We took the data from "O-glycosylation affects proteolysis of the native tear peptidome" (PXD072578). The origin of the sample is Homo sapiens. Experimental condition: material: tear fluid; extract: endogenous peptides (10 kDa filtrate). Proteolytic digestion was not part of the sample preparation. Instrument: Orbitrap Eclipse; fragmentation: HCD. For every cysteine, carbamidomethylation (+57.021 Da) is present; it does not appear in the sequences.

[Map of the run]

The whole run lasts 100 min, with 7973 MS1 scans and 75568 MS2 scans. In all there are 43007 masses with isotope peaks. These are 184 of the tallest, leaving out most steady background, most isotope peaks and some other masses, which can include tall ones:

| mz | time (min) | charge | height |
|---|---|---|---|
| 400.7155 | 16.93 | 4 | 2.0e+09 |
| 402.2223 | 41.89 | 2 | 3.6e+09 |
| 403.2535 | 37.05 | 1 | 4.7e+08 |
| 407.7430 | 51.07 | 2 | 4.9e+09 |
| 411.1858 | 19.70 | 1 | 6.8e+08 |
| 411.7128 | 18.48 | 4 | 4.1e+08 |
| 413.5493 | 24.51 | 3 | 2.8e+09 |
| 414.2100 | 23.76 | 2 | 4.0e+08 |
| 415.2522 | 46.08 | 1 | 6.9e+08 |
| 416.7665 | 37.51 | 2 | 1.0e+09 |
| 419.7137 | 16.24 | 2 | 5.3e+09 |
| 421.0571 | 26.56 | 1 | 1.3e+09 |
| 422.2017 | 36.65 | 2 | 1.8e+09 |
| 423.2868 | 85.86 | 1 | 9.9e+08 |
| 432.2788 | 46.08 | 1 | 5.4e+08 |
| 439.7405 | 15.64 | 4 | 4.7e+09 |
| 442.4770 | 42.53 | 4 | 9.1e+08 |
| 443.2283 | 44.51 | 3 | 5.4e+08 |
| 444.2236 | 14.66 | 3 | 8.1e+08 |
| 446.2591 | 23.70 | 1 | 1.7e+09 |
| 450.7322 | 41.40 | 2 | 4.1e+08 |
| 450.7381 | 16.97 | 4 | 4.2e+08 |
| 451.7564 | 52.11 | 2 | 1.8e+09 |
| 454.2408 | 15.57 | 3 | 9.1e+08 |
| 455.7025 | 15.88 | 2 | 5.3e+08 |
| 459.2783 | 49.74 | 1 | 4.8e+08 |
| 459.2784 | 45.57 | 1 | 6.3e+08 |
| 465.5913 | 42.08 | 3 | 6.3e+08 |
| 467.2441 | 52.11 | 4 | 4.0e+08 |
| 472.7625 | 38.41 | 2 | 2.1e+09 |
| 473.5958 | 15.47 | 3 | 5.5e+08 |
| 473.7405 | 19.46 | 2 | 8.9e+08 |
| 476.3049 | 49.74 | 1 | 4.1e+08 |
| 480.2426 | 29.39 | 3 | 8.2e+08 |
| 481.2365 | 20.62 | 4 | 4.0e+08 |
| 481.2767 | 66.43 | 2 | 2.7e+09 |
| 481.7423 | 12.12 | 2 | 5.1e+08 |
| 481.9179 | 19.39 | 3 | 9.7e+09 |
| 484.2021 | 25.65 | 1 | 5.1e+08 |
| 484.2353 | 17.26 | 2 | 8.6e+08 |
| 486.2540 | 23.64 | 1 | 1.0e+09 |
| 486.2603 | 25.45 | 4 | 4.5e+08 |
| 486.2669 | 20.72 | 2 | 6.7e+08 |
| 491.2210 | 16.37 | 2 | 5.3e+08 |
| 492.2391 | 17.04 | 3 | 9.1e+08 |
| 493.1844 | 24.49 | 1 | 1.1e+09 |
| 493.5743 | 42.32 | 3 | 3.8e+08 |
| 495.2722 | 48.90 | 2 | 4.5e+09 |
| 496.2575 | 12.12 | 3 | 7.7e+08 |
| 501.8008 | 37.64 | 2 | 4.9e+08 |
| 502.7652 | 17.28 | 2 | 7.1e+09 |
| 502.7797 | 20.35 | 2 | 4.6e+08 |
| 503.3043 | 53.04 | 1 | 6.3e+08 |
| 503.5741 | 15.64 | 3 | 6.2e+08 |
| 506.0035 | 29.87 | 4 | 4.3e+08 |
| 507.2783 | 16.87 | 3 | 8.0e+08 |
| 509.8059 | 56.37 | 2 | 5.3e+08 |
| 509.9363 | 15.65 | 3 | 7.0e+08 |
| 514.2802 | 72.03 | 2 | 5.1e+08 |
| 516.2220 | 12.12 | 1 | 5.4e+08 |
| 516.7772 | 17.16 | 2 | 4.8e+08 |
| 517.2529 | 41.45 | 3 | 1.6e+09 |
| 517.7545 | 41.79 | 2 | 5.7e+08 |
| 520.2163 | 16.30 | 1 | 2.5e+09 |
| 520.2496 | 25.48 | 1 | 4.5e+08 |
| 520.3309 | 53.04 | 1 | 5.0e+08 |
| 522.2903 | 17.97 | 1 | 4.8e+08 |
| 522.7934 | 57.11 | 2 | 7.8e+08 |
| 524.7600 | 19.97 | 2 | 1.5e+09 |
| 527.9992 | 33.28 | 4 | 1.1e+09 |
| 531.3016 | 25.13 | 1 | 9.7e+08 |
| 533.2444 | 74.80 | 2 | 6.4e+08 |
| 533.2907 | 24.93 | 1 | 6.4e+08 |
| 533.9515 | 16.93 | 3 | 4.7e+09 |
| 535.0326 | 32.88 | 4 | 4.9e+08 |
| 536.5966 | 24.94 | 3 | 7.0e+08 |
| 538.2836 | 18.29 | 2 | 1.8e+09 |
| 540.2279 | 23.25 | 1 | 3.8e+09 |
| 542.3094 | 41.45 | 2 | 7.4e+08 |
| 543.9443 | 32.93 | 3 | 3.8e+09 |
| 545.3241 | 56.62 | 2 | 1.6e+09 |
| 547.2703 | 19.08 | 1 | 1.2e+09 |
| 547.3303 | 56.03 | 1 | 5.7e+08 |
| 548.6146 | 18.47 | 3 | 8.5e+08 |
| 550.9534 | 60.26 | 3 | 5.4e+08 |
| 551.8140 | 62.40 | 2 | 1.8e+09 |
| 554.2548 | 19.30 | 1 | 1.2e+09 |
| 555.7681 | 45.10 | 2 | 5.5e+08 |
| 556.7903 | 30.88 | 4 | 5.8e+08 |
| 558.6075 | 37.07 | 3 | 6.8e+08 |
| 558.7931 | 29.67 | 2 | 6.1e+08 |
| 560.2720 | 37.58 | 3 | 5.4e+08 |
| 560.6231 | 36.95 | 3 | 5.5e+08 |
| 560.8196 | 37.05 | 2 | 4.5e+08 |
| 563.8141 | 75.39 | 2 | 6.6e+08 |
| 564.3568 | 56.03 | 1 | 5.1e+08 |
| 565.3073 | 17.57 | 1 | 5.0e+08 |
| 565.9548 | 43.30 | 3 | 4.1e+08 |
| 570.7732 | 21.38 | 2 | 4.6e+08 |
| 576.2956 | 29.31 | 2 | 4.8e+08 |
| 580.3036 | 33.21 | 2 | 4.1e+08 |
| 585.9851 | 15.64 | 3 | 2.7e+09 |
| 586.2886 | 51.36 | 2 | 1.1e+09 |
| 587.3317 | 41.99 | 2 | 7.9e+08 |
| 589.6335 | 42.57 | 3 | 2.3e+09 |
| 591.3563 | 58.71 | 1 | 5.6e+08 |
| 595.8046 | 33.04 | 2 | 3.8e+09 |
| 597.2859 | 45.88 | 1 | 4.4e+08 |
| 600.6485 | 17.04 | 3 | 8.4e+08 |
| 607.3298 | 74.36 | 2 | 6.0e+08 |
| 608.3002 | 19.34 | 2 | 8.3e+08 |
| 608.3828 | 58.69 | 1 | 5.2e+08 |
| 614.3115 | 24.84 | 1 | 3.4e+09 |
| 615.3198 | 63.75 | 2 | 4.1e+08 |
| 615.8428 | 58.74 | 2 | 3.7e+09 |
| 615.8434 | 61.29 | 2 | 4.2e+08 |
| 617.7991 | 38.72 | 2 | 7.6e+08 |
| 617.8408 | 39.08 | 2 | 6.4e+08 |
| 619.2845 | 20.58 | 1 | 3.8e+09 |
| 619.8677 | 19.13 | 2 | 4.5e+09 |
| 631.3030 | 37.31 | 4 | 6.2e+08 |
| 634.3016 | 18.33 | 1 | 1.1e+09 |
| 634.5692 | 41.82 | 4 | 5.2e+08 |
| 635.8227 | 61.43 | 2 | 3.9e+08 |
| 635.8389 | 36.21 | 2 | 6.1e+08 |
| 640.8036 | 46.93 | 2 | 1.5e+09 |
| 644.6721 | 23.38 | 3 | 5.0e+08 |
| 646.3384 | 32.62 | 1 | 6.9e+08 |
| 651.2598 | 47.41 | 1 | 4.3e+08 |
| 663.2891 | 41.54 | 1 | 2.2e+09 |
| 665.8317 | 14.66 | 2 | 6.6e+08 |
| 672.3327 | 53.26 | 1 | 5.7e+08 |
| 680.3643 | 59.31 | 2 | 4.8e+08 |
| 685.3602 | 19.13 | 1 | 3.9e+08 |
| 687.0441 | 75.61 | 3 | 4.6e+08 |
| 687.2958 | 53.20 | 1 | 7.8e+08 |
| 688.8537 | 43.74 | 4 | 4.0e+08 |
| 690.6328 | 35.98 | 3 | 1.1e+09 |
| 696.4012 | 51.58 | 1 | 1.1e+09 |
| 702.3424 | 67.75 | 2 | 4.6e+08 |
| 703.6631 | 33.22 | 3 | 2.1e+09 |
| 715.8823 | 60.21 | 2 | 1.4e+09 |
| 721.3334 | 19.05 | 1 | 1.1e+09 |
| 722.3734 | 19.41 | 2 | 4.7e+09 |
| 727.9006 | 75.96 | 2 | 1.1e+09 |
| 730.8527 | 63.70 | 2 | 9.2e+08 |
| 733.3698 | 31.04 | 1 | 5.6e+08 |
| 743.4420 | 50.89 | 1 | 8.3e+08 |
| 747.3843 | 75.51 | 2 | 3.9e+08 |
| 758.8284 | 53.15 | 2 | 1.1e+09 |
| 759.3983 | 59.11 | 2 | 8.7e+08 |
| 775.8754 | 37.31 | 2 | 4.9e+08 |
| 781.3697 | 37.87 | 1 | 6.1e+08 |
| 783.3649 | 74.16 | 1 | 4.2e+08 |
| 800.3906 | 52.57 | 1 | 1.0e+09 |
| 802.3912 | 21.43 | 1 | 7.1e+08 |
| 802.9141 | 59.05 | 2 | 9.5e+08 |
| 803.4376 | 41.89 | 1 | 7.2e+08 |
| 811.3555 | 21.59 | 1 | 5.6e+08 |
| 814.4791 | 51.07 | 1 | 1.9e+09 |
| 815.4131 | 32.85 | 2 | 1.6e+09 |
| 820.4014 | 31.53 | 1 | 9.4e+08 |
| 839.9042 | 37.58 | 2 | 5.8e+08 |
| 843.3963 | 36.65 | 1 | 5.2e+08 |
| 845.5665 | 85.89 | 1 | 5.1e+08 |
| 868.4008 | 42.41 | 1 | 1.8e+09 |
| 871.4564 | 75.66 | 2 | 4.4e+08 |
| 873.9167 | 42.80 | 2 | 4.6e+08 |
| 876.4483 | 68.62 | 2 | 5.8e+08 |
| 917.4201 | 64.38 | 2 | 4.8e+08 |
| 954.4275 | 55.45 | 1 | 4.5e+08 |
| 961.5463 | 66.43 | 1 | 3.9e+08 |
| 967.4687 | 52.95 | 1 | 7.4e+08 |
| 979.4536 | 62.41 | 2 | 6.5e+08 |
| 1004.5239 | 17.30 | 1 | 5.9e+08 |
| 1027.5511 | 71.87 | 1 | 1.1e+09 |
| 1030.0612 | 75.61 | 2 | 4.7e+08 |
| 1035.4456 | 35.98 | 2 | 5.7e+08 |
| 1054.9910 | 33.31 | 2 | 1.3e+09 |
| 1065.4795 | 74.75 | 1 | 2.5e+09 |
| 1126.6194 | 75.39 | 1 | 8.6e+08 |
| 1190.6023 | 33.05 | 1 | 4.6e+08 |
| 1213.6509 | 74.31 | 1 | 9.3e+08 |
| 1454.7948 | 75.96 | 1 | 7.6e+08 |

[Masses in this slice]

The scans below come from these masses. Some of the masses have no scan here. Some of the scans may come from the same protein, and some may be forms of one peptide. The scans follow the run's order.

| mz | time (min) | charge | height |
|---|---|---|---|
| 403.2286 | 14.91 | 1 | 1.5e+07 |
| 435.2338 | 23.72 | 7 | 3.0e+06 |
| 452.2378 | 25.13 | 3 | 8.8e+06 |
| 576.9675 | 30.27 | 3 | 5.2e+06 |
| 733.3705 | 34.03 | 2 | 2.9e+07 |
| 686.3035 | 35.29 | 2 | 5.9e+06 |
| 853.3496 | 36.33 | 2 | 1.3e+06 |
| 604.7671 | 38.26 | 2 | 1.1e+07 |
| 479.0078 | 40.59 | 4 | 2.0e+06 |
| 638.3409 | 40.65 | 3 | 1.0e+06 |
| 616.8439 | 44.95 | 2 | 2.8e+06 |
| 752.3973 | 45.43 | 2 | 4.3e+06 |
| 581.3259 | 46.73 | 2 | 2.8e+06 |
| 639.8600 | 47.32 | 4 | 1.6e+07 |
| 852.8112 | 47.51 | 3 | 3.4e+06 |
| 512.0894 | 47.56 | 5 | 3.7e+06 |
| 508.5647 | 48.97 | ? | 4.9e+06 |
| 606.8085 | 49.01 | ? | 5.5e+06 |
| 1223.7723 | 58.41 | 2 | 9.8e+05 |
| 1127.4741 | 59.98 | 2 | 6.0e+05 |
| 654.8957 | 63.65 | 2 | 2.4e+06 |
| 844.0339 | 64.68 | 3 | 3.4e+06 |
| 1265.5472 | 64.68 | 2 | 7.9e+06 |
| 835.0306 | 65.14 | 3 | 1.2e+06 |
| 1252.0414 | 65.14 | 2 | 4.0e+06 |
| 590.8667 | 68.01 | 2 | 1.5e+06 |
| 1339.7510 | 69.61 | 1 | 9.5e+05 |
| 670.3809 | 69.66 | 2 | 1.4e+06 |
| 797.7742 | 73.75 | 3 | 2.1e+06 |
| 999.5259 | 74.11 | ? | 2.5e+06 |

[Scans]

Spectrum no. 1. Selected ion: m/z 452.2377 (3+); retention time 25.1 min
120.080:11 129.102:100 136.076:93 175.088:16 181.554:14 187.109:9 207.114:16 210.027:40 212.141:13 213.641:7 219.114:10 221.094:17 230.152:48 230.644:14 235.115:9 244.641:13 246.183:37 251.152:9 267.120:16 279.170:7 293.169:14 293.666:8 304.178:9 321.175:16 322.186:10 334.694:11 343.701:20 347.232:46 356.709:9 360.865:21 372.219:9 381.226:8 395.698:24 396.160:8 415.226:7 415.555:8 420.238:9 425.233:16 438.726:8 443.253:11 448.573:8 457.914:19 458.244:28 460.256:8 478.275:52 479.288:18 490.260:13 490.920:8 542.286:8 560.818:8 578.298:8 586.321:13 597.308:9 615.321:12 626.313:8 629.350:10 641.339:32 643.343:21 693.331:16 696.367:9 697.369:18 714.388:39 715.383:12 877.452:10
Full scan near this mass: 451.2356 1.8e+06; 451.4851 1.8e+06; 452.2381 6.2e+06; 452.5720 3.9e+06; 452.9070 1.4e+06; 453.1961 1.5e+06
Possible peptides:
1. KKDVDGAYMTKV (0.99)
Protein: Keratin, type II cytoskeletal 1 (KRT1, P04264) (or a close relative), a common contaminant
Ion assignments: {"129.102": "b2++", "136.076": "immonium Y", "212.141": "internal-TK-H2O", "230.152": "internal-TK", "246.183": "y2+", "293.666": "b5++", "321.175": "y5++", "347.232": "y3+", "372.219": "b3+", "396.160": "internal-YMT", "460.256": "y4-H2O+", "478.275": "y4+", "586.321": "b5+", "626.313": "b6-NH3+", "641.339": "y5+", "643.343": "b6+", "696.367": "b7-H2O+", "697.369": "b7-NH3+", "714.388": "b7+", "877.452": "b8+"}

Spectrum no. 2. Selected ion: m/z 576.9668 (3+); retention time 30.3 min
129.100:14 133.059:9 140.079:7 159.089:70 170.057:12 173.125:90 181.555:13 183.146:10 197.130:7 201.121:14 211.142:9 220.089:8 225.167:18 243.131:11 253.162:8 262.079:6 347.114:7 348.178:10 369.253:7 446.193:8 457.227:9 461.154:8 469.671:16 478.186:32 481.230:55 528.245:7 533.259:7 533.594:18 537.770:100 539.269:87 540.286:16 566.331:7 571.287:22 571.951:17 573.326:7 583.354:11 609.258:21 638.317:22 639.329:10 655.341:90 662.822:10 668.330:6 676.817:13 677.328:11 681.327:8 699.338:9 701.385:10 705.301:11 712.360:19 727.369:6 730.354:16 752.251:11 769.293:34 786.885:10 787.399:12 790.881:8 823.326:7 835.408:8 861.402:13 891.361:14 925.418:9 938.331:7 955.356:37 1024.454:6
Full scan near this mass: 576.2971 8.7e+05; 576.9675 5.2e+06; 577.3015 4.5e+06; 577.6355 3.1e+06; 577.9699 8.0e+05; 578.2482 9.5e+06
Possible peptides:
1. RLVNGDGRCQGRVEI (0.90)
Protein: Scavenger receptor cysteine-rich domain-containing protein DMBT1 (DMBT1, Q9UGM3)
Ion assignments: {"243.131": "y2-H2O+", "253.162": "b2-NH3+", "348.178": "b7-NH3++", "369.253": "b3+", "537.770": "y9++", "571.287": "p-NH3+++", "573.326": "y5+", "638.317": "b6-NH3+", "655.341": "b6+", "676.817": "b12-NH3++", "701.385": "y6+", "712.360": "b7+", "730.354": "y13++", "786.885": "y14++", "790.881": "b14-NH3++", "861.402": "y7+"}

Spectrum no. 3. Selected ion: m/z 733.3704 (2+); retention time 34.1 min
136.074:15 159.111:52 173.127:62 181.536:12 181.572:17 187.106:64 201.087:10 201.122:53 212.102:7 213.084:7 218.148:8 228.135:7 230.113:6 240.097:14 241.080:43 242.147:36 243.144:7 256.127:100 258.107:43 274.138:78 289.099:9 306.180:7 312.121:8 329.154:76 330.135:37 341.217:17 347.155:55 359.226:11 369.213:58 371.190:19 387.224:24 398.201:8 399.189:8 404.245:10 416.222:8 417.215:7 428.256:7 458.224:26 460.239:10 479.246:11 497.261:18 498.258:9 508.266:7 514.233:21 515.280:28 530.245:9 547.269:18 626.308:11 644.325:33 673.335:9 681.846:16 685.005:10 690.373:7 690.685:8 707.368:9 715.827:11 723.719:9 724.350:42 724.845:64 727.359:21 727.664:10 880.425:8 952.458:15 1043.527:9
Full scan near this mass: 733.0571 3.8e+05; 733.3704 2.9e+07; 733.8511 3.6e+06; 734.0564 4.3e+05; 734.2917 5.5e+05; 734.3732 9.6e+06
Possible peptides:
1. ASPARHTTSVSPSPA (0.35)
Protein: Dedicator of cytokinesis protein 4 (DOCK4, Q8N1I0), if the peptide is right
Ion assignments: {"187.106": "y2+", "228.135": "a3+", "256.127": "b3+", "274.138": "y3+", "371.190": "y4+", "458.224": "y5+", "626.308": "y7-H2O+", "644.325": "y7+", "727.359": "y8-H2O+"}

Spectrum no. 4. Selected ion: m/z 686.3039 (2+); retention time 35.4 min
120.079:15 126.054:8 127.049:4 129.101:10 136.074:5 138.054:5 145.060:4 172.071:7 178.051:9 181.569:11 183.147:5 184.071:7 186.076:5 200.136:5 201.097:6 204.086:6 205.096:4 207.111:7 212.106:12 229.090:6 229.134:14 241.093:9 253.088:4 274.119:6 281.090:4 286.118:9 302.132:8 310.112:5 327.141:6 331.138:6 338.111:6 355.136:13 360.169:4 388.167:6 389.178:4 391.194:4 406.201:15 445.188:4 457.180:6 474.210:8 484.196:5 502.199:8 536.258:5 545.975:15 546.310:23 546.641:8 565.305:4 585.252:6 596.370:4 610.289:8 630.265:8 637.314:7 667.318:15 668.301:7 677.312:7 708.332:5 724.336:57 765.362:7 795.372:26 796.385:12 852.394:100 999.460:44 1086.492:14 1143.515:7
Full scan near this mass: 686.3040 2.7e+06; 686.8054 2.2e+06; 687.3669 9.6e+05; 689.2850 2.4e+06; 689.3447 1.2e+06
Possible peptides:
1. GGGGGSFGAGGGFGSRS (0.99)
Protein: Keratin, type II cytoskeletal 1 (KRT1, P04264) (or a close relative), a common contaminant
Ion assignments: {"120.079": "immonium F", "127.049": "internal-GS-H2O", "145.060": "internal-GS", "172.071": "b3+", "201.097": "a4+", "205.096": "internal-FG", "229.090": "b4+", "286.118": "b5+", "355.136": "b6-H2O+", "389.178": "y4-NH3+", "406.201": "y4+", "502.199": "b7-H2O+", "610.289": "y6+", "630.265": "b9-H2O+", "667.318": "y7+", "724.336": "y8+", "795.372": "y9+", "852.394": "y10+", "999.460": "y11+", "1086.492": "y12+", "1143.515": "y13+"}

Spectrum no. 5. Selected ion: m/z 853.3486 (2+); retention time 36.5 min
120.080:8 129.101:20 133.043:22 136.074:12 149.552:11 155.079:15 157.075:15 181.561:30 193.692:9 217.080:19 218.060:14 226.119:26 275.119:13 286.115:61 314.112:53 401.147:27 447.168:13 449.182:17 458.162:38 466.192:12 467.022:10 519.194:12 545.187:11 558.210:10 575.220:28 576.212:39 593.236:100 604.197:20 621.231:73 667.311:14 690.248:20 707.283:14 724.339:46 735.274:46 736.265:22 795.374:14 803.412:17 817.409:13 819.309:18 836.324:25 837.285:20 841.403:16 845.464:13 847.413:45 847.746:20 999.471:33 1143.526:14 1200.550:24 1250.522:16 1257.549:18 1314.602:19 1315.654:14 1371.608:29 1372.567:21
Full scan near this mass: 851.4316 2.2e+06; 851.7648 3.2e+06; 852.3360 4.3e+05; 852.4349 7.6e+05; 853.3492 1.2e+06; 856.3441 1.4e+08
Compared with scan 4, the neutral mass is about 334.09 Da heavier. The peaks in common include that scan's y7+, y8+, y9+, y11+ and y13+.
Possible peptides:
1. SSCGGGGGSFGAGGGFGSRS (0.90)
Protein: Keratin, type II cytoskeletal 1 (KRT1, P04264) (or a close relative), a common contaminant
Ion assignments: {"120.080": "immonium F", "133.043": "immonium C(cam)", "545.187": "b7-H2O+", "667.311": "y7+", "724.339": "y8+", "795.374": "y9+", "999.471": "y11+", "1143.526": "y13+", "1200.550": "y14+", "1257.549": "y15+", "1314.602": "y16+", "1371.608": "y17+"}

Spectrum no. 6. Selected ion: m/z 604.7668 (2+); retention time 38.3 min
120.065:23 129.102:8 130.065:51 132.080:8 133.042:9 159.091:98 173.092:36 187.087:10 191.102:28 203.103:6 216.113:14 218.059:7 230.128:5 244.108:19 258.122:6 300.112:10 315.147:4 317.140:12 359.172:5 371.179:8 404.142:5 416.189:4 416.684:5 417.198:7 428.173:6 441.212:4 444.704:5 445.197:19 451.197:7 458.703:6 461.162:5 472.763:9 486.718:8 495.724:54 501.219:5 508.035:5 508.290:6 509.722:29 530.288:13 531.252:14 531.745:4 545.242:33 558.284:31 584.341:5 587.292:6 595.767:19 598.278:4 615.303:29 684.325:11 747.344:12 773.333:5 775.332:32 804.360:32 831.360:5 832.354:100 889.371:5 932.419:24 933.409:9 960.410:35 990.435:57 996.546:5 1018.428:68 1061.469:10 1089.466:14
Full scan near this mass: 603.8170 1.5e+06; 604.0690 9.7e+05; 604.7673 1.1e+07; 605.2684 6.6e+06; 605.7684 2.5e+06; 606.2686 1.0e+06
Possible peptides:
1. CRQLGCGWAT (0.99)
Protein: Scavenger receptor cysteine-rich domain-containing protein DMBT1 (DMBT1, Q9UGM3)
Ion assignments: {"120.065": "y1+", "133.042": "a1+", "159.091": "immonium W", "173.092": "y2-H2O+", "191.102": "y2+", "216.113": "internal-GW-CO", "218.059": "internal-GC", "230.128": "internal-WA-CO", "244.108": "internal-GW", "258.122": "internal-WA", "300.112": "b2-NH3+", "315.147": "internal-GWA", "317.140": "b2+", "359.172": "y3-H2O+", "416.189": "y4-H2O+", "416.684": "b7++", "417.198": "a3+", "428.173": "b3-NH3+", "445.197": "b3+", "461.162": "internal-GCGW", "509.722": "b8++", "530.288": "a4+", "545.242": "b9++", "558.284": "b4+", "595.767": "p-H2O++", "598.278": "b5-NH3+", "615.303": "b5+", "775.332": "b6+", "804.360": "a7+", "832.354": "b7+", "990.435": "a8+", "1018.428": "b8+", "1061.469": "a9+", "1089.466": "b9+"}

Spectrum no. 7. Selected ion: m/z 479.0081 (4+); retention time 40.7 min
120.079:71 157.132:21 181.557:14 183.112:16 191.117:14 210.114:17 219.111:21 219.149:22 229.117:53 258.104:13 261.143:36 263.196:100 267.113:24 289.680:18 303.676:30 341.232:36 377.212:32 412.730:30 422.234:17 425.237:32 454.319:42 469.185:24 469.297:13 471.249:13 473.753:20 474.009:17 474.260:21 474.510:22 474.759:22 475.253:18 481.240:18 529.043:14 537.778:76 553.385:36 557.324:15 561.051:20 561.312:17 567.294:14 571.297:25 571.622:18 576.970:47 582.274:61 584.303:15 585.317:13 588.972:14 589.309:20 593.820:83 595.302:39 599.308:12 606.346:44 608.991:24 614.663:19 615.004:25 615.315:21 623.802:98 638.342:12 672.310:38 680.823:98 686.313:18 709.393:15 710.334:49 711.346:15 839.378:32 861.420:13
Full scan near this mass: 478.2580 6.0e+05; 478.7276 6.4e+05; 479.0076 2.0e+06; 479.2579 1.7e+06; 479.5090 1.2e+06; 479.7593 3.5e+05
Relative to scan 2, the neutral mass is about 184.12 Da heavier. Shared peaks include scan 2's y7+ and y9++. Shifted by that mass: scan 2's b3+ to 553.385 (b5+ here).
Possible peptides:
1. ALRLVNGDGRCQGRVEI (0.99)
Protein: Scavenger receptor cysteine-rich domain-containing protein DMBT1 (DMBT1, Q9UGM3)
Ion assignments: {"157.132": "a2+", "219.149": "b4-NH3++", "261.143": "y2+", "341.232": "b3+", "454.319": "b4+", "474.510": "p-H2O++++", "474.759": "p-NH3++++", "537.778": "y9++", "553.385": "b5+", "576.970": "y15+++", "595.302": "y10++", "614.663": "y16+++", "615.004": "y16+++ iso1", "623.802": "y11++", "638.342": "p+++", "672.310": "y12-NH3++", "680.823": "y12++", "861.420": "y7+"}

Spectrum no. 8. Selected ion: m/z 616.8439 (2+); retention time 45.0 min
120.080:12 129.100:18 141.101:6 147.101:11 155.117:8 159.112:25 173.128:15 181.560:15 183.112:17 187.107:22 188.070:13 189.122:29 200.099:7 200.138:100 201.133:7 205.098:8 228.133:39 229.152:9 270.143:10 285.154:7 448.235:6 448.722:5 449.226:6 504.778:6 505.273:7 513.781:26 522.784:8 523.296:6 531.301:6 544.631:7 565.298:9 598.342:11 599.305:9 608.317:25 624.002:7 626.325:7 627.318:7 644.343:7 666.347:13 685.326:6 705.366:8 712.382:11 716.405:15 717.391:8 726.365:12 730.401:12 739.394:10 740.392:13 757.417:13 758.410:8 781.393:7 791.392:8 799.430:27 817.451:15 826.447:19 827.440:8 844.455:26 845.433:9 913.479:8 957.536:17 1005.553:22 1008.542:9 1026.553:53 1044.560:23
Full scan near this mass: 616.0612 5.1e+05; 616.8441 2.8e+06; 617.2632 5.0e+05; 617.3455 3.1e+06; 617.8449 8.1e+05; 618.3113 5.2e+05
Possible peptides:
1. NLGGSKSISISVA (0.99)
Protein: Keratin, type II cytoskeletal 1 (KRT1, P04264) (or a close relative), a common contaminant
Ion assignments: {"159.112": "internal-SV-CO", "187.107": "internal-SV", "189.122": "y2+", "200.138": "a2+", "228.133": "b2+", "285.154": "b3+", "513.781": "b11-H2O++", "522.784": "b11++", "626.325": "b7-H2O+", "740.392": "b8-NH3+", "757.417": "b8+", "826.447": "b9-H2O+", "844.455": "b9+", "957.536": "b10+", "1005.553": "y11+", "1026.553": "b11-H2O+", "1044.560": "b11+"}

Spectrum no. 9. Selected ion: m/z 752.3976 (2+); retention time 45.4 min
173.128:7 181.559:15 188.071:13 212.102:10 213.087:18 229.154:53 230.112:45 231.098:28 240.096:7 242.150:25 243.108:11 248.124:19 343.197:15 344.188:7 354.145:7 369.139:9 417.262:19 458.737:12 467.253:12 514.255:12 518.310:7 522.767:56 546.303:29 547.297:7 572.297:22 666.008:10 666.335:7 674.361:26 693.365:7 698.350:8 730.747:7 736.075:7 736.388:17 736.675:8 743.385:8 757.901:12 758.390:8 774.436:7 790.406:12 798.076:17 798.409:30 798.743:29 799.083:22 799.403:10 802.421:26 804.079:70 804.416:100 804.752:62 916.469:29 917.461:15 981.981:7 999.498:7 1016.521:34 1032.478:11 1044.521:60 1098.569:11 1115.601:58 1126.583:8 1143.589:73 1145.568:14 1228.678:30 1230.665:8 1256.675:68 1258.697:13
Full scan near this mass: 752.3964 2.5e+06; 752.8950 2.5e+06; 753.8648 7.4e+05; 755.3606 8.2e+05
Possible peptides:
1. RFLEQQNQVLQT (0.99)
Protein: Keratin, type II cytoskeletal 1 (KRT1, P04264) (or a close relative), a common contaminant
Ion assignments: {"230.112": "y2-H2O+", "231.098": "y2-NH3+", "248.124": "y2+", "343.197": "y3-H2O+", "417.262": "b3+", "458.737": "b7++", "514.255": "b8-NH3++", "518.310": "a4+", "522.767": "b8++", "546.303": "b4+", "572.297": "b9++", "674.361": "b5+", "802.421": "b6+", "916.469": "b7+", "1016.521": "a8+", "1044.521": "b8+", "1115.601": "a9+", "1143.589": "b9+", "1228.678": "a10+", "1256.675": "b10+"}

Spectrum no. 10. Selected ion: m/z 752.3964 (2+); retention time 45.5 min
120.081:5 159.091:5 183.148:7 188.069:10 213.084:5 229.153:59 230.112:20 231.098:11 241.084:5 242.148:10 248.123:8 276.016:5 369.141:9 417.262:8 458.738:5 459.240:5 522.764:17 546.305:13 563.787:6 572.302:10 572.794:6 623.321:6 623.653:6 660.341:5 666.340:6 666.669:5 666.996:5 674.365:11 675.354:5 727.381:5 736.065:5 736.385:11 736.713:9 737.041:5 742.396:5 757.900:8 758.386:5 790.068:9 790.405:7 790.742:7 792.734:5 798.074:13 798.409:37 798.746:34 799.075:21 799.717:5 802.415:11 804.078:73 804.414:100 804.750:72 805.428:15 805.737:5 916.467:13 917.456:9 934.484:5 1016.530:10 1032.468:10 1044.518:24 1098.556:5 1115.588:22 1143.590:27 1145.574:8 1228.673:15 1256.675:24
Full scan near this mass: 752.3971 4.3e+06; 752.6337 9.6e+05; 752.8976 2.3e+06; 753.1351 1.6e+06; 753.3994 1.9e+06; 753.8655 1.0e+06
Same precursor as scan 9 and at about the same time. Recurring here: scan 9's b7+, b7++, b8+, b8++, b9+, b9++, b10+ and y2+.
Possible peptides:
1. RFLEQQNQVLQT (0.99)
Protein: Keratin, type II cytoskeletal 1 (KRT1, P04264) (or a close relative), a common contaminant
Ion assignments: {"120.081": "immonium F", "230.112": "y2-H2O+", "231.098": "y2-NH3+", "248.123": "y2+", "417.262": "b3+", "458.738": "b7++", "459.240": "b7++ iso1", "522.764": "b8++", "546.305": "b4+", "563.787": "b9-NH3++", "572.302": "b9++", "674.365": "b5+", "802.415": "b6+", "916.467": "b7+", "1016.530": "a8+", "1044.518": "b8+", "1143.590": "b9+", "1228.673": "a10+", "1256.675": "b10+"}

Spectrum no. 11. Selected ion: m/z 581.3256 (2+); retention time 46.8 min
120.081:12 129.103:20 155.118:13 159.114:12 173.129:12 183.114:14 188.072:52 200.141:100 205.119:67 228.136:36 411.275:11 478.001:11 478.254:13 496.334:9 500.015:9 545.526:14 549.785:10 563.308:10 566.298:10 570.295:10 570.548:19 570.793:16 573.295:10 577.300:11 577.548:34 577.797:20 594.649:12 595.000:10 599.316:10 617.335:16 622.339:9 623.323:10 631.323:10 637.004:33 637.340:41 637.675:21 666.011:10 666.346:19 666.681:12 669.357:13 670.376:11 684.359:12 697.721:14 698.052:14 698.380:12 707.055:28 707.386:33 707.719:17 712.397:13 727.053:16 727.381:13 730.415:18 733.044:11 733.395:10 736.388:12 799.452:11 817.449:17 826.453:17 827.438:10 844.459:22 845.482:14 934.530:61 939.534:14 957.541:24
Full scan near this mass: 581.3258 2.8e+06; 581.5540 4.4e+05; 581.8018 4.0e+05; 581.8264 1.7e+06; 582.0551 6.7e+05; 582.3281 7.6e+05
Compared with scan 8, this peptide measures about 71.04 Da lighter. The peaks in common include scan 8's b2+, b9+ and b10+. Moved by the same mass: scan 8's y11+ to 934.530 (y10+ here).
Possible peptides:
1. NLGGSKSISISV (0.90)
Protein: Keratin, type II cytoskeletal 1 (KRT1, P04264) (or a close relative), a common contaminant
Ion assignments: {"200.141": "a2+", "205.119": "y2+", "228.136": "b2+", "826.453": "b9-H2O+", "827.438": "b9-NH3+", "844.459": "b9+", "934.530": "y10+", "939.534": "b10-H2O+", "957.541": "b10+"}

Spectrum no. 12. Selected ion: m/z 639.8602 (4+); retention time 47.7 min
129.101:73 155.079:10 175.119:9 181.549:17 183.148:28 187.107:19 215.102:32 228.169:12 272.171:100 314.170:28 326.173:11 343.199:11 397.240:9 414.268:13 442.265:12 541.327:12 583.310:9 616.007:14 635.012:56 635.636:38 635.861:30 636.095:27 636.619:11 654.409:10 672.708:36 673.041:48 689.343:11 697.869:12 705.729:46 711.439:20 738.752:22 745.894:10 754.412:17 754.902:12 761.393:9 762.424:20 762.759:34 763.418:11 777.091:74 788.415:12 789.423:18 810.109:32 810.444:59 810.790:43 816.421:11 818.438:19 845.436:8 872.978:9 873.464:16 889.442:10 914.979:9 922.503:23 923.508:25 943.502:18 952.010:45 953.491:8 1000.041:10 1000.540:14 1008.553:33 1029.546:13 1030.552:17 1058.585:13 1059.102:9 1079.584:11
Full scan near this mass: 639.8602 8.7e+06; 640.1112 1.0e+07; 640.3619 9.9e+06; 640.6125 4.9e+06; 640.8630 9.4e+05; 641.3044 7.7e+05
Possible peptides:
1. KVDVVLGPIQLQTPPRREEEPR (0.99)
Protein: Scavenger receptor cysteine-rich domain-containing protein DMBT1 (DMBT1, Q9UGM3)
Ion assignments: {"175.119": "y1+", "187.107": "internal-VD-CO", "215.102": "internal-VD", "228.169": "b2+", "272.171": "y2+", "314.170": "internal-VDV", "326.173": "b3-NH3+", "343.199": "b3+", "414.268": "a4+", "442.265": "b4+", "541.327": "b5+", "583.310": "y9++", "616.007": "y15+++", "635.012": "y16+++", "654.409": "b6+", "672.708": "y17+++", "673.041": "y17+++ iso1", "689.343": "y11-NH3++", "697.869": "y11++", "705.729": "y18+++", "711.439": "b7+", "738.752": "y19+++", "745.894": "y12-NH3++", "754.412": "y12++", "762.424": "b20+++", "762.759": "b20+++ iso1", "777.091": "y20+++", "810.109": "y21+++", "810.444": "y21+++ iso1", "818.438": "y13++", "914.979": "y15-NH3++", "923.508": "y15++", "943.502": "y16-NH3++", "952.010": "y16++", "953.491": "y7-H2O+", "1000.041": "y17-NH3++", "1000.540": "y17-NH3++ iso1", "1008.553": "y17++"}

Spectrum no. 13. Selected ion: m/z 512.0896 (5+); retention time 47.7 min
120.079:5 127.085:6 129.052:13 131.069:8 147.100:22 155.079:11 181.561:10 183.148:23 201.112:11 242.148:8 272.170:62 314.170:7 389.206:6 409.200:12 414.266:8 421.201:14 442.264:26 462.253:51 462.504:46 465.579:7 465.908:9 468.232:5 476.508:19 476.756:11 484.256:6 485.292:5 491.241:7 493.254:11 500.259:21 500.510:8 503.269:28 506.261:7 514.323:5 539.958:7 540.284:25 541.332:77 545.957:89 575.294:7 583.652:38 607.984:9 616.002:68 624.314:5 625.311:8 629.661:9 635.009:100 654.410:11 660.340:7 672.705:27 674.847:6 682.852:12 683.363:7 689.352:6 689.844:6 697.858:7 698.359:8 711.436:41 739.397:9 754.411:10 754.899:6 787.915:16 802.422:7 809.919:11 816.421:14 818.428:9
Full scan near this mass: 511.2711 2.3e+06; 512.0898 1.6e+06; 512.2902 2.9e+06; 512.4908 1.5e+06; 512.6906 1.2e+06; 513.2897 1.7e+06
Same neutral mass as scan 12, in a different charge state and at about the same time. Recurring here: that scan's b7+, y2+, y11++, y12++, y13++, y15+++, y16+++ and y17+++.
Possible peptides:
1. KVDVVLGPIQLQTPPRREEEPR (0.99)
Protein: Scavenger receptor cysteine-rich domain-containing protein DMBT1 (DMBT1, Q9UGM3)
Ion assignments: {"127.085": "internal-GP-CO", "155.079": "internal-GP", "201.112": "y3++", "242.148": "internal-IQ", "272.170": "y2+", "314.170": "internal-VDV", "389.206": "y9+++", "442.264": "b4+", "465.579": "y11+++", "503.269": "y12+++", "541.332": "b5+", "545.957": "y13+++", "583.652": "y14+++", "616.002": "y15+++", "625.311": "y10-NH3++", "635.009": "y16+++", "654.410": "b6+", "672.705": "y17+++", "689.352": "y11-NH3++", "697.858": "y11++", "698.359": "y11++ iso1", "711.436": "b7+", "754.411": "y12++", "809.919": "y13-NH3++", "818.428": "y13++"}

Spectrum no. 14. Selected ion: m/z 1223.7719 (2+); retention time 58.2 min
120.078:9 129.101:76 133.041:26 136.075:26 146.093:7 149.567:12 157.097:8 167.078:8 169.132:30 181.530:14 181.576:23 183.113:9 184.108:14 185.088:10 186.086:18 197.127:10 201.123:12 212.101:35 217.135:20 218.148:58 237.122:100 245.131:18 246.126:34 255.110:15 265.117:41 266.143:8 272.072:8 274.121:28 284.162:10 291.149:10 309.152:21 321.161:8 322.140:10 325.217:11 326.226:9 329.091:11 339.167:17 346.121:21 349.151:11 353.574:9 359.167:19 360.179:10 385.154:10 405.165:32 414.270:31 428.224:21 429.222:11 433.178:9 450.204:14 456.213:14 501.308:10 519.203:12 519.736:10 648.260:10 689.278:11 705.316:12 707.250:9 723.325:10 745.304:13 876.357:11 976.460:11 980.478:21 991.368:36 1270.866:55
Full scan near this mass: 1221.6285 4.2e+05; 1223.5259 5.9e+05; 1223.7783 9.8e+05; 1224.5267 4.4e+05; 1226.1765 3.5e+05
Possible peptides: none found

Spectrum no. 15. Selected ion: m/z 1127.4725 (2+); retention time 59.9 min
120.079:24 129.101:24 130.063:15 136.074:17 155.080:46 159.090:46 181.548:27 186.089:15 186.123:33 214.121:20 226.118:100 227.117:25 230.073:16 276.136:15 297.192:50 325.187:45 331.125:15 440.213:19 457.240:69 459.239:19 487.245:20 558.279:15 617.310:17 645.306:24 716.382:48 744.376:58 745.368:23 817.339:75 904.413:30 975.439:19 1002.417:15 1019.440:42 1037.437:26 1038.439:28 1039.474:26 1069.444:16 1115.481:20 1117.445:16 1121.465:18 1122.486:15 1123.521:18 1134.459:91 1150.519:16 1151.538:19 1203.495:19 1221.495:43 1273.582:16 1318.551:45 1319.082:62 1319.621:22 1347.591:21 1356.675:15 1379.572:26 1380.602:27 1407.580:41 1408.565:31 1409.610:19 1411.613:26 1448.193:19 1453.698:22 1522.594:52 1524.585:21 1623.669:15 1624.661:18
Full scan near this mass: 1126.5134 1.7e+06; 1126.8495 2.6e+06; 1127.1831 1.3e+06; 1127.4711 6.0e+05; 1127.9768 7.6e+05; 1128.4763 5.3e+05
Possible peptides:
1. RGSWGTVCDDSWDTNDANVV (0.99)
Protein: Scavenger receptor cysteine-rich domain-containing protein DMBT1 (DMBT1, Q9UGM3)
Ion assignments: {"159.090": "immonium W", "331.125": "internal-DTN", "487.245": "b4+", "645.306": "b6+", "716.382": "a7+", "744.376": "b7+", "904.413": "b8+", "1002.417": "b9-NH3+", "1019.440": "b9+", "1117.445": "b10-NH3+", "1134.459": "b10+", "1203.495": "b11-H2O+", "1221.495": "b11+", "1407.580": "b12+", "1522.594": "b13+", "1623.669": "b14+", "1624.661": "b14+ iso1"}

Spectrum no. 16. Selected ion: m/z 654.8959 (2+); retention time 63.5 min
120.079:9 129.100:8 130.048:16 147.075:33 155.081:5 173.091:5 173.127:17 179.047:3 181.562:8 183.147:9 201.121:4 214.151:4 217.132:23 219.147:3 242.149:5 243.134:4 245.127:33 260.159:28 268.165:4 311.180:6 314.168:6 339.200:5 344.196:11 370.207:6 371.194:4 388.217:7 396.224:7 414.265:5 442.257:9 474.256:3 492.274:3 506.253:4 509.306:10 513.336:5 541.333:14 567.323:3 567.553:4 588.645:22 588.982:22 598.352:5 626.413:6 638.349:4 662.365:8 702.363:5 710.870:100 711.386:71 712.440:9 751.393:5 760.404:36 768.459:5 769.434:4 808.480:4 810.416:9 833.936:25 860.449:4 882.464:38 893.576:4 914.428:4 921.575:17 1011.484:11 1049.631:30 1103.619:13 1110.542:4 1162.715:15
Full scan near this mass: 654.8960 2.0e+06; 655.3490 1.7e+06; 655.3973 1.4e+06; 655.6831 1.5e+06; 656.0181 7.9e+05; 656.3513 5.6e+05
Possible peptides:
1. KVDVVLGPIQLQ (0.99)
Protein: Scavenger receptor cysteine-rich domain-containing protein DMBT1 (DMBT1, Q9UGM3)
Ion assignments: {"130.048": "y1-NH3+", "147.075": "y1+", "242.149": "y2-H2O+", "243.134": "y2-NH3+", "260.159": "y2+", "268.165": "internal-LGP", "314.168": "internal-VDV", "339.200": "internal-PIQ", "370.207": "y3-H2O+", "371.194": "y3-NH3+", "388.217": "y3+", "396.224": "internal-GPIQ", "513.336": "a5+", "541.333": "b5+", "598.352": "y5+", "638.349": "y6-NH3+", "768.459": "y7+", "808.480": "b8+", "893.576": "a9+", "921.575": "b9+", "1049.631": "b10+", "1162.715": "b11+"}

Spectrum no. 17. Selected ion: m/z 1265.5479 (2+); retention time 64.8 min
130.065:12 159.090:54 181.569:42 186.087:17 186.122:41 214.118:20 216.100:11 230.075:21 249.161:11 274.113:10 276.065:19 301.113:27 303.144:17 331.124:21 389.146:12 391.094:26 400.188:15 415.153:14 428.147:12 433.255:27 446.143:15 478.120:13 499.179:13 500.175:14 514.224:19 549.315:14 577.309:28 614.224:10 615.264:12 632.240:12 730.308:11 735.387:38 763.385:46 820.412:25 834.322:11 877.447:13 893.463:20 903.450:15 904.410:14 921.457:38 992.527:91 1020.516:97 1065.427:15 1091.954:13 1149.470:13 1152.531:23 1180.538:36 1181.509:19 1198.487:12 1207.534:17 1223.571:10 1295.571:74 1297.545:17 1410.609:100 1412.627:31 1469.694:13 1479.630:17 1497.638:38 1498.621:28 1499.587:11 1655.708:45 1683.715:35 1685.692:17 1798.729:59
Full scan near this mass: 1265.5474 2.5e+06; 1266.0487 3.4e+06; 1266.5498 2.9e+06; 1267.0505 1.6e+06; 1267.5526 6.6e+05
Against scan 15, the neutral mass is about 276.15 Da heavier. Shifted by that mass: scan 15's b4+ to 763.385 (b6+ here), b6+ to 921.457 (b8+ here), b7+ to 1020.516 (b9+ here), b8+ to 1180.538 (b10+ here), b9+ to 1295.571 (b11+ here).
Possible peptides:
1. LYRGSWGTVCDDSWDTNDANVV (0.99)
Protein: Scavenger receptor cysteine-rich domain-containing protein DMBT1 (DMBT1, Q9UGM3)
Ion assignments: {"159.090": "immonium W", "186.087": "internal-AN", "186.122": "internal-NV-CO", "214.118": "internal-NV", "230.075": "internal-ND", "249.161": "a2+", "276.065": "internal-CD", "301.113": "internal-NDA", "331.124": "internal-DTN", "389.146": "internal-DSW", "415.153": "internal-NDAN", "433.255": "b3+", "478.120": "internal-CDDS", "549.315": "a5+", "577.309": "b5+", "735.387": "a6+", "763.385": "b6+", "820.412": "b7+", "893.463": "a8+", "903.450": "b8-H2O+", "921.457": "b8+", "992.527": "a9+", "1020.516": "b9+", "1091.954": "b19-NH3++", "1180.538": "b10+", "1198.487": "b21-NH3++", "1295.571": "b11+", "1410.609": "b12+", "1479.630": "b13-H2O+", "1497.638": "b13+", "1683.715": "b14+", "1798.729": "b15+"}

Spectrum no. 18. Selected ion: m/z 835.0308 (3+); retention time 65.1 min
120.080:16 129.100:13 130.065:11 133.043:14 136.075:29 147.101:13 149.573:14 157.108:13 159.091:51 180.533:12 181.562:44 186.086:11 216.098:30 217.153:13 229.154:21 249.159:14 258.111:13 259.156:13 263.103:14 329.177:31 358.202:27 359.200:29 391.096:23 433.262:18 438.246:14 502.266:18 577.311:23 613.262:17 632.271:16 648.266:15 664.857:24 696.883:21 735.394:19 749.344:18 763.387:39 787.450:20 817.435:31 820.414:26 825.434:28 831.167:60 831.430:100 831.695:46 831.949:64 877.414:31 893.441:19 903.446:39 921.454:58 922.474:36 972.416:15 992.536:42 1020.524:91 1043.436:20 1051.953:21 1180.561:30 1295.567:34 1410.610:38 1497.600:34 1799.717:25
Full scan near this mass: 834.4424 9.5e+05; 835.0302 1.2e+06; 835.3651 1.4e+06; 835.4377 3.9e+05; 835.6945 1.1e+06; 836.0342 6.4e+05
Possible peptides:
1. LYRGSWGTVCDDSWDTSDANVV (0.90)
Protein: Scavenger receptor cysteine-rich domain-containing protein DMBT1 (DMBT1, Q9UGM3)
Ion assignments: {"133.043": "immonium C(cam)", "136.075": "immonium Y", "159.091": "immonium W", "217.153": "y2+", "249.159": "a2+", "433.262": "b3+", "577.311": "b5+", "735.394": "a6+", "763.387": "b6+", "820.414": "b7+", "903.446": "b8-H2O+", "921.454": "b8+", "992.536": "a9+", "1020.524": "b9+", "1180.561": "b10+", "1295.567": "b11+", "1410.610": "b12+"}

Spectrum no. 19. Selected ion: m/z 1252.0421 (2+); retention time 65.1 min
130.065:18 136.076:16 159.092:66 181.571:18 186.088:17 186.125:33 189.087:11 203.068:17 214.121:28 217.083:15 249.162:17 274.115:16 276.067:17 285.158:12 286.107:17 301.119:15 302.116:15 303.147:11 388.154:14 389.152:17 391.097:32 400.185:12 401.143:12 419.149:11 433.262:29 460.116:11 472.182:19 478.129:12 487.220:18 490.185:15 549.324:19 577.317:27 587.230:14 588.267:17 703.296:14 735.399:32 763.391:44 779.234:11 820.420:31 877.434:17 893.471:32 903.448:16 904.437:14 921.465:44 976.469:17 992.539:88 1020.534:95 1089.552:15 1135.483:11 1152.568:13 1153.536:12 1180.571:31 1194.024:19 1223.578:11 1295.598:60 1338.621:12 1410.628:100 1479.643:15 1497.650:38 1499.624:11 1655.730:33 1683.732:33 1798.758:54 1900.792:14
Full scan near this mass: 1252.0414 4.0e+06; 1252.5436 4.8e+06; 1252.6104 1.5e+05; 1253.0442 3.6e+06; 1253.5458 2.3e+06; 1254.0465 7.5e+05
The same neutral mass as scan 18, in a different charge state and at about the same time. Recurring here: scan 18's b3+, b5+, b6+, b7+, b8+, b9+, b10+ and b12+.
Possible peptides:
1. LYRGSWGTVCDDSWDTSDANVV (0.99)
Protein: Scavenger receptor cysteine-rich domain-containing protein DMBT1 (DMBT1, Q9UGM3)
Ion assignments: {"136.076": "immonium Y", "159.092": "immonium W", "186.088": "internal-AN", "186.125": "internal-NV-CO", "189.087": "internal-TS", "203.068": "internal-DS", "214.121": "internal-NV", "217.083": "internal-DT", "249.162": "a2+", "276.067": "internal-CD", "285.158": "internal-ANV", "301.119": "internal-DAN", "302.116": "internal-WD", "389.152": "internal-DSW", "391.097": "internal-CDD", "400.185": "internal-DANV", "433.262": "b3+", "478.129": "internal-CDDS", "577.317": "b5+", "735.399": "a6+", "763.391": "b6+", "820.420": "b7+", "893.471": "a8+", "903.448": "b8-H2O+", "904.437": "b8-NH3+", "921.465": "b8+", "992.539": "a9+", "1020.534": "b9+", "1135.483": "b20-NH3++", "1152.568": "a10+", "1180.571": "b10+", "1295.598": "b11+", "1410.628": "b12+", "1479.643": "b13-H2O+", "1497.650": "b13+", "1683.732": "b14+", "1798.758": "b15+"}

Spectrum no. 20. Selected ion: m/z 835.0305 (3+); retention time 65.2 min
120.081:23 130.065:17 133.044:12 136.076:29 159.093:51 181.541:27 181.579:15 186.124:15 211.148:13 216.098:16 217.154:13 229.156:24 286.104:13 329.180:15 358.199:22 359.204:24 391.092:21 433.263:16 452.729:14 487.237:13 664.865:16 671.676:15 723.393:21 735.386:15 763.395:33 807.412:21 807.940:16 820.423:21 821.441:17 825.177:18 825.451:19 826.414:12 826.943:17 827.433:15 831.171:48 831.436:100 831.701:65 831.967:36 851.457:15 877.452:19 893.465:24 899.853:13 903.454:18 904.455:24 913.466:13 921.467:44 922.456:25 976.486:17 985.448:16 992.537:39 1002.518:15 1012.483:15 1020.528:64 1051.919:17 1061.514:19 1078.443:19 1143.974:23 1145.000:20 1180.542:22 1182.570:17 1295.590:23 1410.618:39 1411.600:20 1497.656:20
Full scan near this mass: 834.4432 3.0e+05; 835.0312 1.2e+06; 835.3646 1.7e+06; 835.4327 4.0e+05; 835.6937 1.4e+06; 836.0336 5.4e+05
Same neutral mass as scan 19, at another charge and at about the same time. The peaks in common include scan 19's b3+, b6+, b7+, b8+, b9+, b11+, b12+ and b13+.
Possible peptides:
1. LYRGSWGTVCDDSWDTSDANVV (0.90)
Protein: Scavenger receptor cysteine-rich domain-containing protein DMBT1 (DMBT1, Q9UGM3)
Ion assignments: {"133.044": "immonium C(cam)", "136.076": "immonium Y", "159.093": "immonium W", "217.154": "y2+", "391.092": "internal-CDD", "433.263": "b3+", "452.729": "b8-NH3++", "763.395": "b6+", "820.423": "b7+", "893.465": "a8+", "903.454": "b8-H2O+", "921.467": "b8+", "992.537": "a9+", "1002.518": "b9-H2O+", "1020.528": "b9+", "1078.443": "b19-NH3++", "1143.974": "b20++", "1180.542": "b10+", "1295.590": "b11+", "1410.618": "b12+", "1497.656": "b13+"}

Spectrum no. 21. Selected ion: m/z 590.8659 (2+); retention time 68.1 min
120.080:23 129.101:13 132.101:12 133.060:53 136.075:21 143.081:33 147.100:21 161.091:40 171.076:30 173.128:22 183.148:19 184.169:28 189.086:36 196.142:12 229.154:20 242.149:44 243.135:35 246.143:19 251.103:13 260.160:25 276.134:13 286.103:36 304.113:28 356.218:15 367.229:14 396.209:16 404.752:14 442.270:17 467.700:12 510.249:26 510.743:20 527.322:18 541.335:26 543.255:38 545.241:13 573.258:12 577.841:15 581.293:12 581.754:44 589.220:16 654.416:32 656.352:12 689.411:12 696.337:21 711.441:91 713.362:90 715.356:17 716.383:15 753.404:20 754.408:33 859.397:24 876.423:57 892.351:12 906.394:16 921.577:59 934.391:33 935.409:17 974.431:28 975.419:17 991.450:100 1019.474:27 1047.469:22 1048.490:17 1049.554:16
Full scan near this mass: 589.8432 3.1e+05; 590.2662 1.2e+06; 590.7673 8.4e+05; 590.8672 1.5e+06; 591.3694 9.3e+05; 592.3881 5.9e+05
Compared with scan 16, the neutral mass is about 128.06 Da lighter. Recurring here: scan 16's b5+ and b9+. Moved by the same mass: scan 16's y2+ to 132.101 (y1+ here), y3+ to 260.160 (y2+ here).
Possible peptides:
1. KVDVVLGPIQL (0.98)
Protein: Scavenger receptor cysteine-rich domain-containing protein DMBT1 (DMBT1, Q9UGM3)
Ion assignments: {"132.101": "y1+", "242.149": "y2-H2O+", "243.135": "y2-NH3+", "260.160": "y2+", "356.218": "b7++", "404.752": "b8++", "442.270": "b4+", "527.322": "y5+", "541.335": "b5+", "654.416": "b6+", "711.441": "b7+", "921.577": "b9+"}

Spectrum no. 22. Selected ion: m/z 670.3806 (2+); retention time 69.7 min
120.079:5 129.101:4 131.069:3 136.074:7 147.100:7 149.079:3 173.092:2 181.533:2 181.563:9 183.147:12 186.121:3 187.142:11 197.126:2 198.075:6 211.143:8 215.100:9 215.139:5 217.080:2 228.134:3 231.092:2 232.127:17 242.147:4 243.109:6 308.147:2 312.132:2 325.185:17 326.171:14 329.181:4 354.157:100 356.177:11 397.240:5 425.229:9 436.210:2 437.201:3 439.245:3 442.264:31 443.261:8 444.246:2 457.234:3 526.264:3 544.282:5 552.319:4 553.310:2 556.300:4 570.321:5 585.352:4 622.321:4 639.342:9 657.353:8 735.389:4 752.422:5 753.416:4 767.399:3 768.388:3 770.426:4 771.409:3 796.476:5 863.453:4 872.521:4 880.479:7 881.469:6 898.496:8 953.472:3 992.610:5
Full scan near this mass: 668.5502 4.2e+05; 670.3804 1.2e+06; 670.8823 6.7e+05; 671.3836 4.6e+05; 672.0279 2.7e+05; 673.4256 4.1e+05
Possible peptides:
1. TINQSLLQPLNV (0.99)
Protein: Keratin, type II cytoskeletal 1 (KRT1, P04264) (or a close relative), a common contaminant
Ion assignments: {"187.142": "a2+", "197.126": "b2-H2O+", "215.100": "y2-NH3+", "215.139": "b2+", "232.127": "y2+", "325.185": "internal-PLN", "329.181": "b3+", "442.264": "y4+", "457.234": "b4+", "526.264": "b5-H2O+", "570.321": "y5+", "639.342": "b6-H2O+", "657.353": "b6+", "752.422": "b7-H2O+", "753.416": "b7-NH3+", "770.426": "b7+", "880.479": "b8-H2O+", "881.469": "b8-NH3+", "898.496": "b8+"}

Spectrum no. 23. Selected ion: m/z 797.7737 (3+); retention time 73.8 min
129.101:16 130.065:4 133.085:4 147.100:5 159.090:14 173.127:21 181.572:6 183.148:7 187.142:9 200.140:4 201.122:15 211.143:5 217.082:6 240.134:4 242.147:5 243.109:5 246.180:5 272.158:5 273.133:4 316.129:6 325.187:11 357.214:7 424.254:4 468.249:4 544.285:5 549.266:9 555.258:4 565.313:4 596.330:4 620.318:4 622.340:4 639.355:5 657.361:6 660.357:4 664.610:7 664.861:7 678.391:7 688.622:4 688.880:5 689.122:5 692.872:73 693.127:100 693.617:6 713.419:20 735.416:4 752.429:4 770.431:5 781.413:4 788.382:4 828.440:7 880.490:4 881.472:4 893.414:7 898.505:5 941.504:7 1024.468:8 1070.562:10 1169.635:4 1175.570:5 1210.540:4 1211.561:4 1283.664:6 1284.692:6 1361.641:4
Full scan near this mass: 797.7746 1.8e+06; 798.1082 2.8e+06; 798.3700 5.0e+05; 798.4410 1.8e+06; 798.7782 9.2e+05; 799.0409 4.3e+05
Against scan 22, the neutral mass is about 1051.55 Da heavier. Shared peaks include scan 22's b6+, b7+ and b8+. Moved by the same mass: scan 22's y2+ to 1283.664 (y11+ here).
Possible peptides:
1. TINQSLLQPLNVEIDPEIQKV (0.90)
Protein: Keratin, type II cytoskeletal 1 (KRT1, P04264) (or a close relative), a common contaminant
Ion assignments: {"187.142": "a2+", "246.180": "y2+", "357.214": "y6++", "639.355": "b6-H2O+", "657.361": "b6+", "713.419": "y6+", "752.429": "b7-H2O+", "770.431": "b7+", "828.440": "y7+", "880.490": "b8-H2O+", "881.472": "b8-NH3+", "898.505": "b8+", "1070.562": "y9+", "1169.635": "y10+", "1283.664": "y11+"}
Probably mixed in: SLANWMCLAKWES [z=2] - b2+ 201.122, b3+ 272.158, y4+ 549.266, y7+ 893.414, b10+ 1175.570, y9+ 1210.540, b11+ 1361.641

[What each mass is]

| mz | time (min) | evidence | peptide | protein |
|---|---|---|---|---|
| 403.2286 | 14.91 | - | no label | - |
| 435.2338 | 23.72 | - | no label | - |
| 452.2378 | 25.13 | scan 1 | KKDVDGAYMTKV | KRT1 (or a close relative), a contaminant |
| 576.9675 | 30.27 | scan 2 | RLVNGDGRCQGRVEI | DMBT1 |
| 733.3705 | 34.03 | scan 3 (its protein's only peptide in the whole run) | ASPARHTTSVSPSPA (only a guess) | DOCK4, if the peptide is right (rests on one peptide) |
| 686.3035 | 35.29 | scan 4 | GGGGGSFGAGGGFGSRS | KRT1 (or a close relative), a contaminant |
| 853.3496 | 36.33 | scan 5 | SSCGGGGGSFGAGGGFGSRS | KRT1 (or a close relative), a contaminant |
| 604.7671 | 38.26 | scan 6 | CRQLGCGWAT | DMBT1 |
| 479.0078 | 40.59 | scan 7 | ALRLVNGDGRCQGRVEI | DMBT1 |
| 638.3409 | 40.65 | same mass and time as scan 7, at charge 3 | ALRLVNGDGRCQGRVEI | DMBT1 |
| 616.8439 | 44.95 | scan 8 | NLGGSKSISISVA | KRT1 (or a close relative), a contaminant |
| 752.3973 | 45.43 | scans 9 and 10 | RFLEQQNQVLQT | KRT1 (or a close relative), a contaminant |
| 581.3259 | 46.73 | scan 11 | NLGGSKSISISV | KRT1 (or a close relative), a contaminant |
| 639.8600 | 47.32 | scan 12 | KVDVVLGPIQLQTPPRREEEPR | DMBT1 |
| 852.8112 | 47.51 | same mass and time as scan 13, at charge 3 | KVDVVLGPIQLQTPPRREEEPR | DMBT1 |
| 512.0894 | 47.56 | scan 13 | KVDVVLGPIQLQTPPRREEEPR | DMBT1 |
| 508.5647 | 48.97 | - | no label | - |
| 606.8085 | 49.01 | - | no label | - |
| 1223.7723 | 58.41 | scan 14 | no label | - |
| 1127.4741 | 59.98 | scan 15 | RGSWGTVCDDSWDTNDANVV | DMBT1 |
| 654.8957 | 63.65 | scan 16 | KVDVVLGPIQLQ | DMBT1 |
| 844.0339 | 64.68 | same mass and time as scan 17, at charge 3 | LYRGSWGTVCDDSWDTNDANVV | DMBT1 |
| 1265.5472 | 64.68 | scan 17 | LYRGSWGTVCDDSWDTNDANVV | DMBT1 |
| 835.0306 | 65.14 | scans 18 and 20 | LYRGSWGTVCDDSWDTSDANVV | DMBT1 |
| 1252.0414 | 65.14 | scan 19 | LYRGSWGTVCDDSWDTSDANVV | DMBT1 |
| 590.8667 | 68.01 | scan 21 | KVDVVLGPIQL | DMBT1 |
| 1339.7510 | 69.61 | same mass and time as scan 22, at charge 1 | TINQSLLQPLNV | KRT1 (or a close relative), a contaminant |
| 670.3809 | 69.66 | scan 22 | TINQSLLQPLNV | KRT1 (or a close relative), a contaminant |
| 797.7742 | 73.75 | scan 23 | TINQSLLQPLNVEIDPEIQKV | KRT1 (or a close relative), a contaminant |
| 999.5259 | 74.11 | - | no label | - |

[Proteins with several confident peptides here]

- Scans 1, 4, 5, 8, 9, 10, 11, 22 and 23: 8 peptides of Keratin, type II cytoskeletal 1 (KRT1, P04264), a common contaminant. These scans cover residues 47-66, 69-81, 156-176, 199-210 and 288-299 of its 644 residues. 2 of the peptides could also come from a close relative.
- Scans 2, 6, 7, 12, 13, 15, 16, 17, 18, 19, 20 and 21: 9 peptides of Scavenger receptor cysteine-rich domain-containing protein DMBT1 (DMBT1, Q9UGM3). These scans cover residues 101-139, 379-410 and 2392-2413 of its 2413 residues.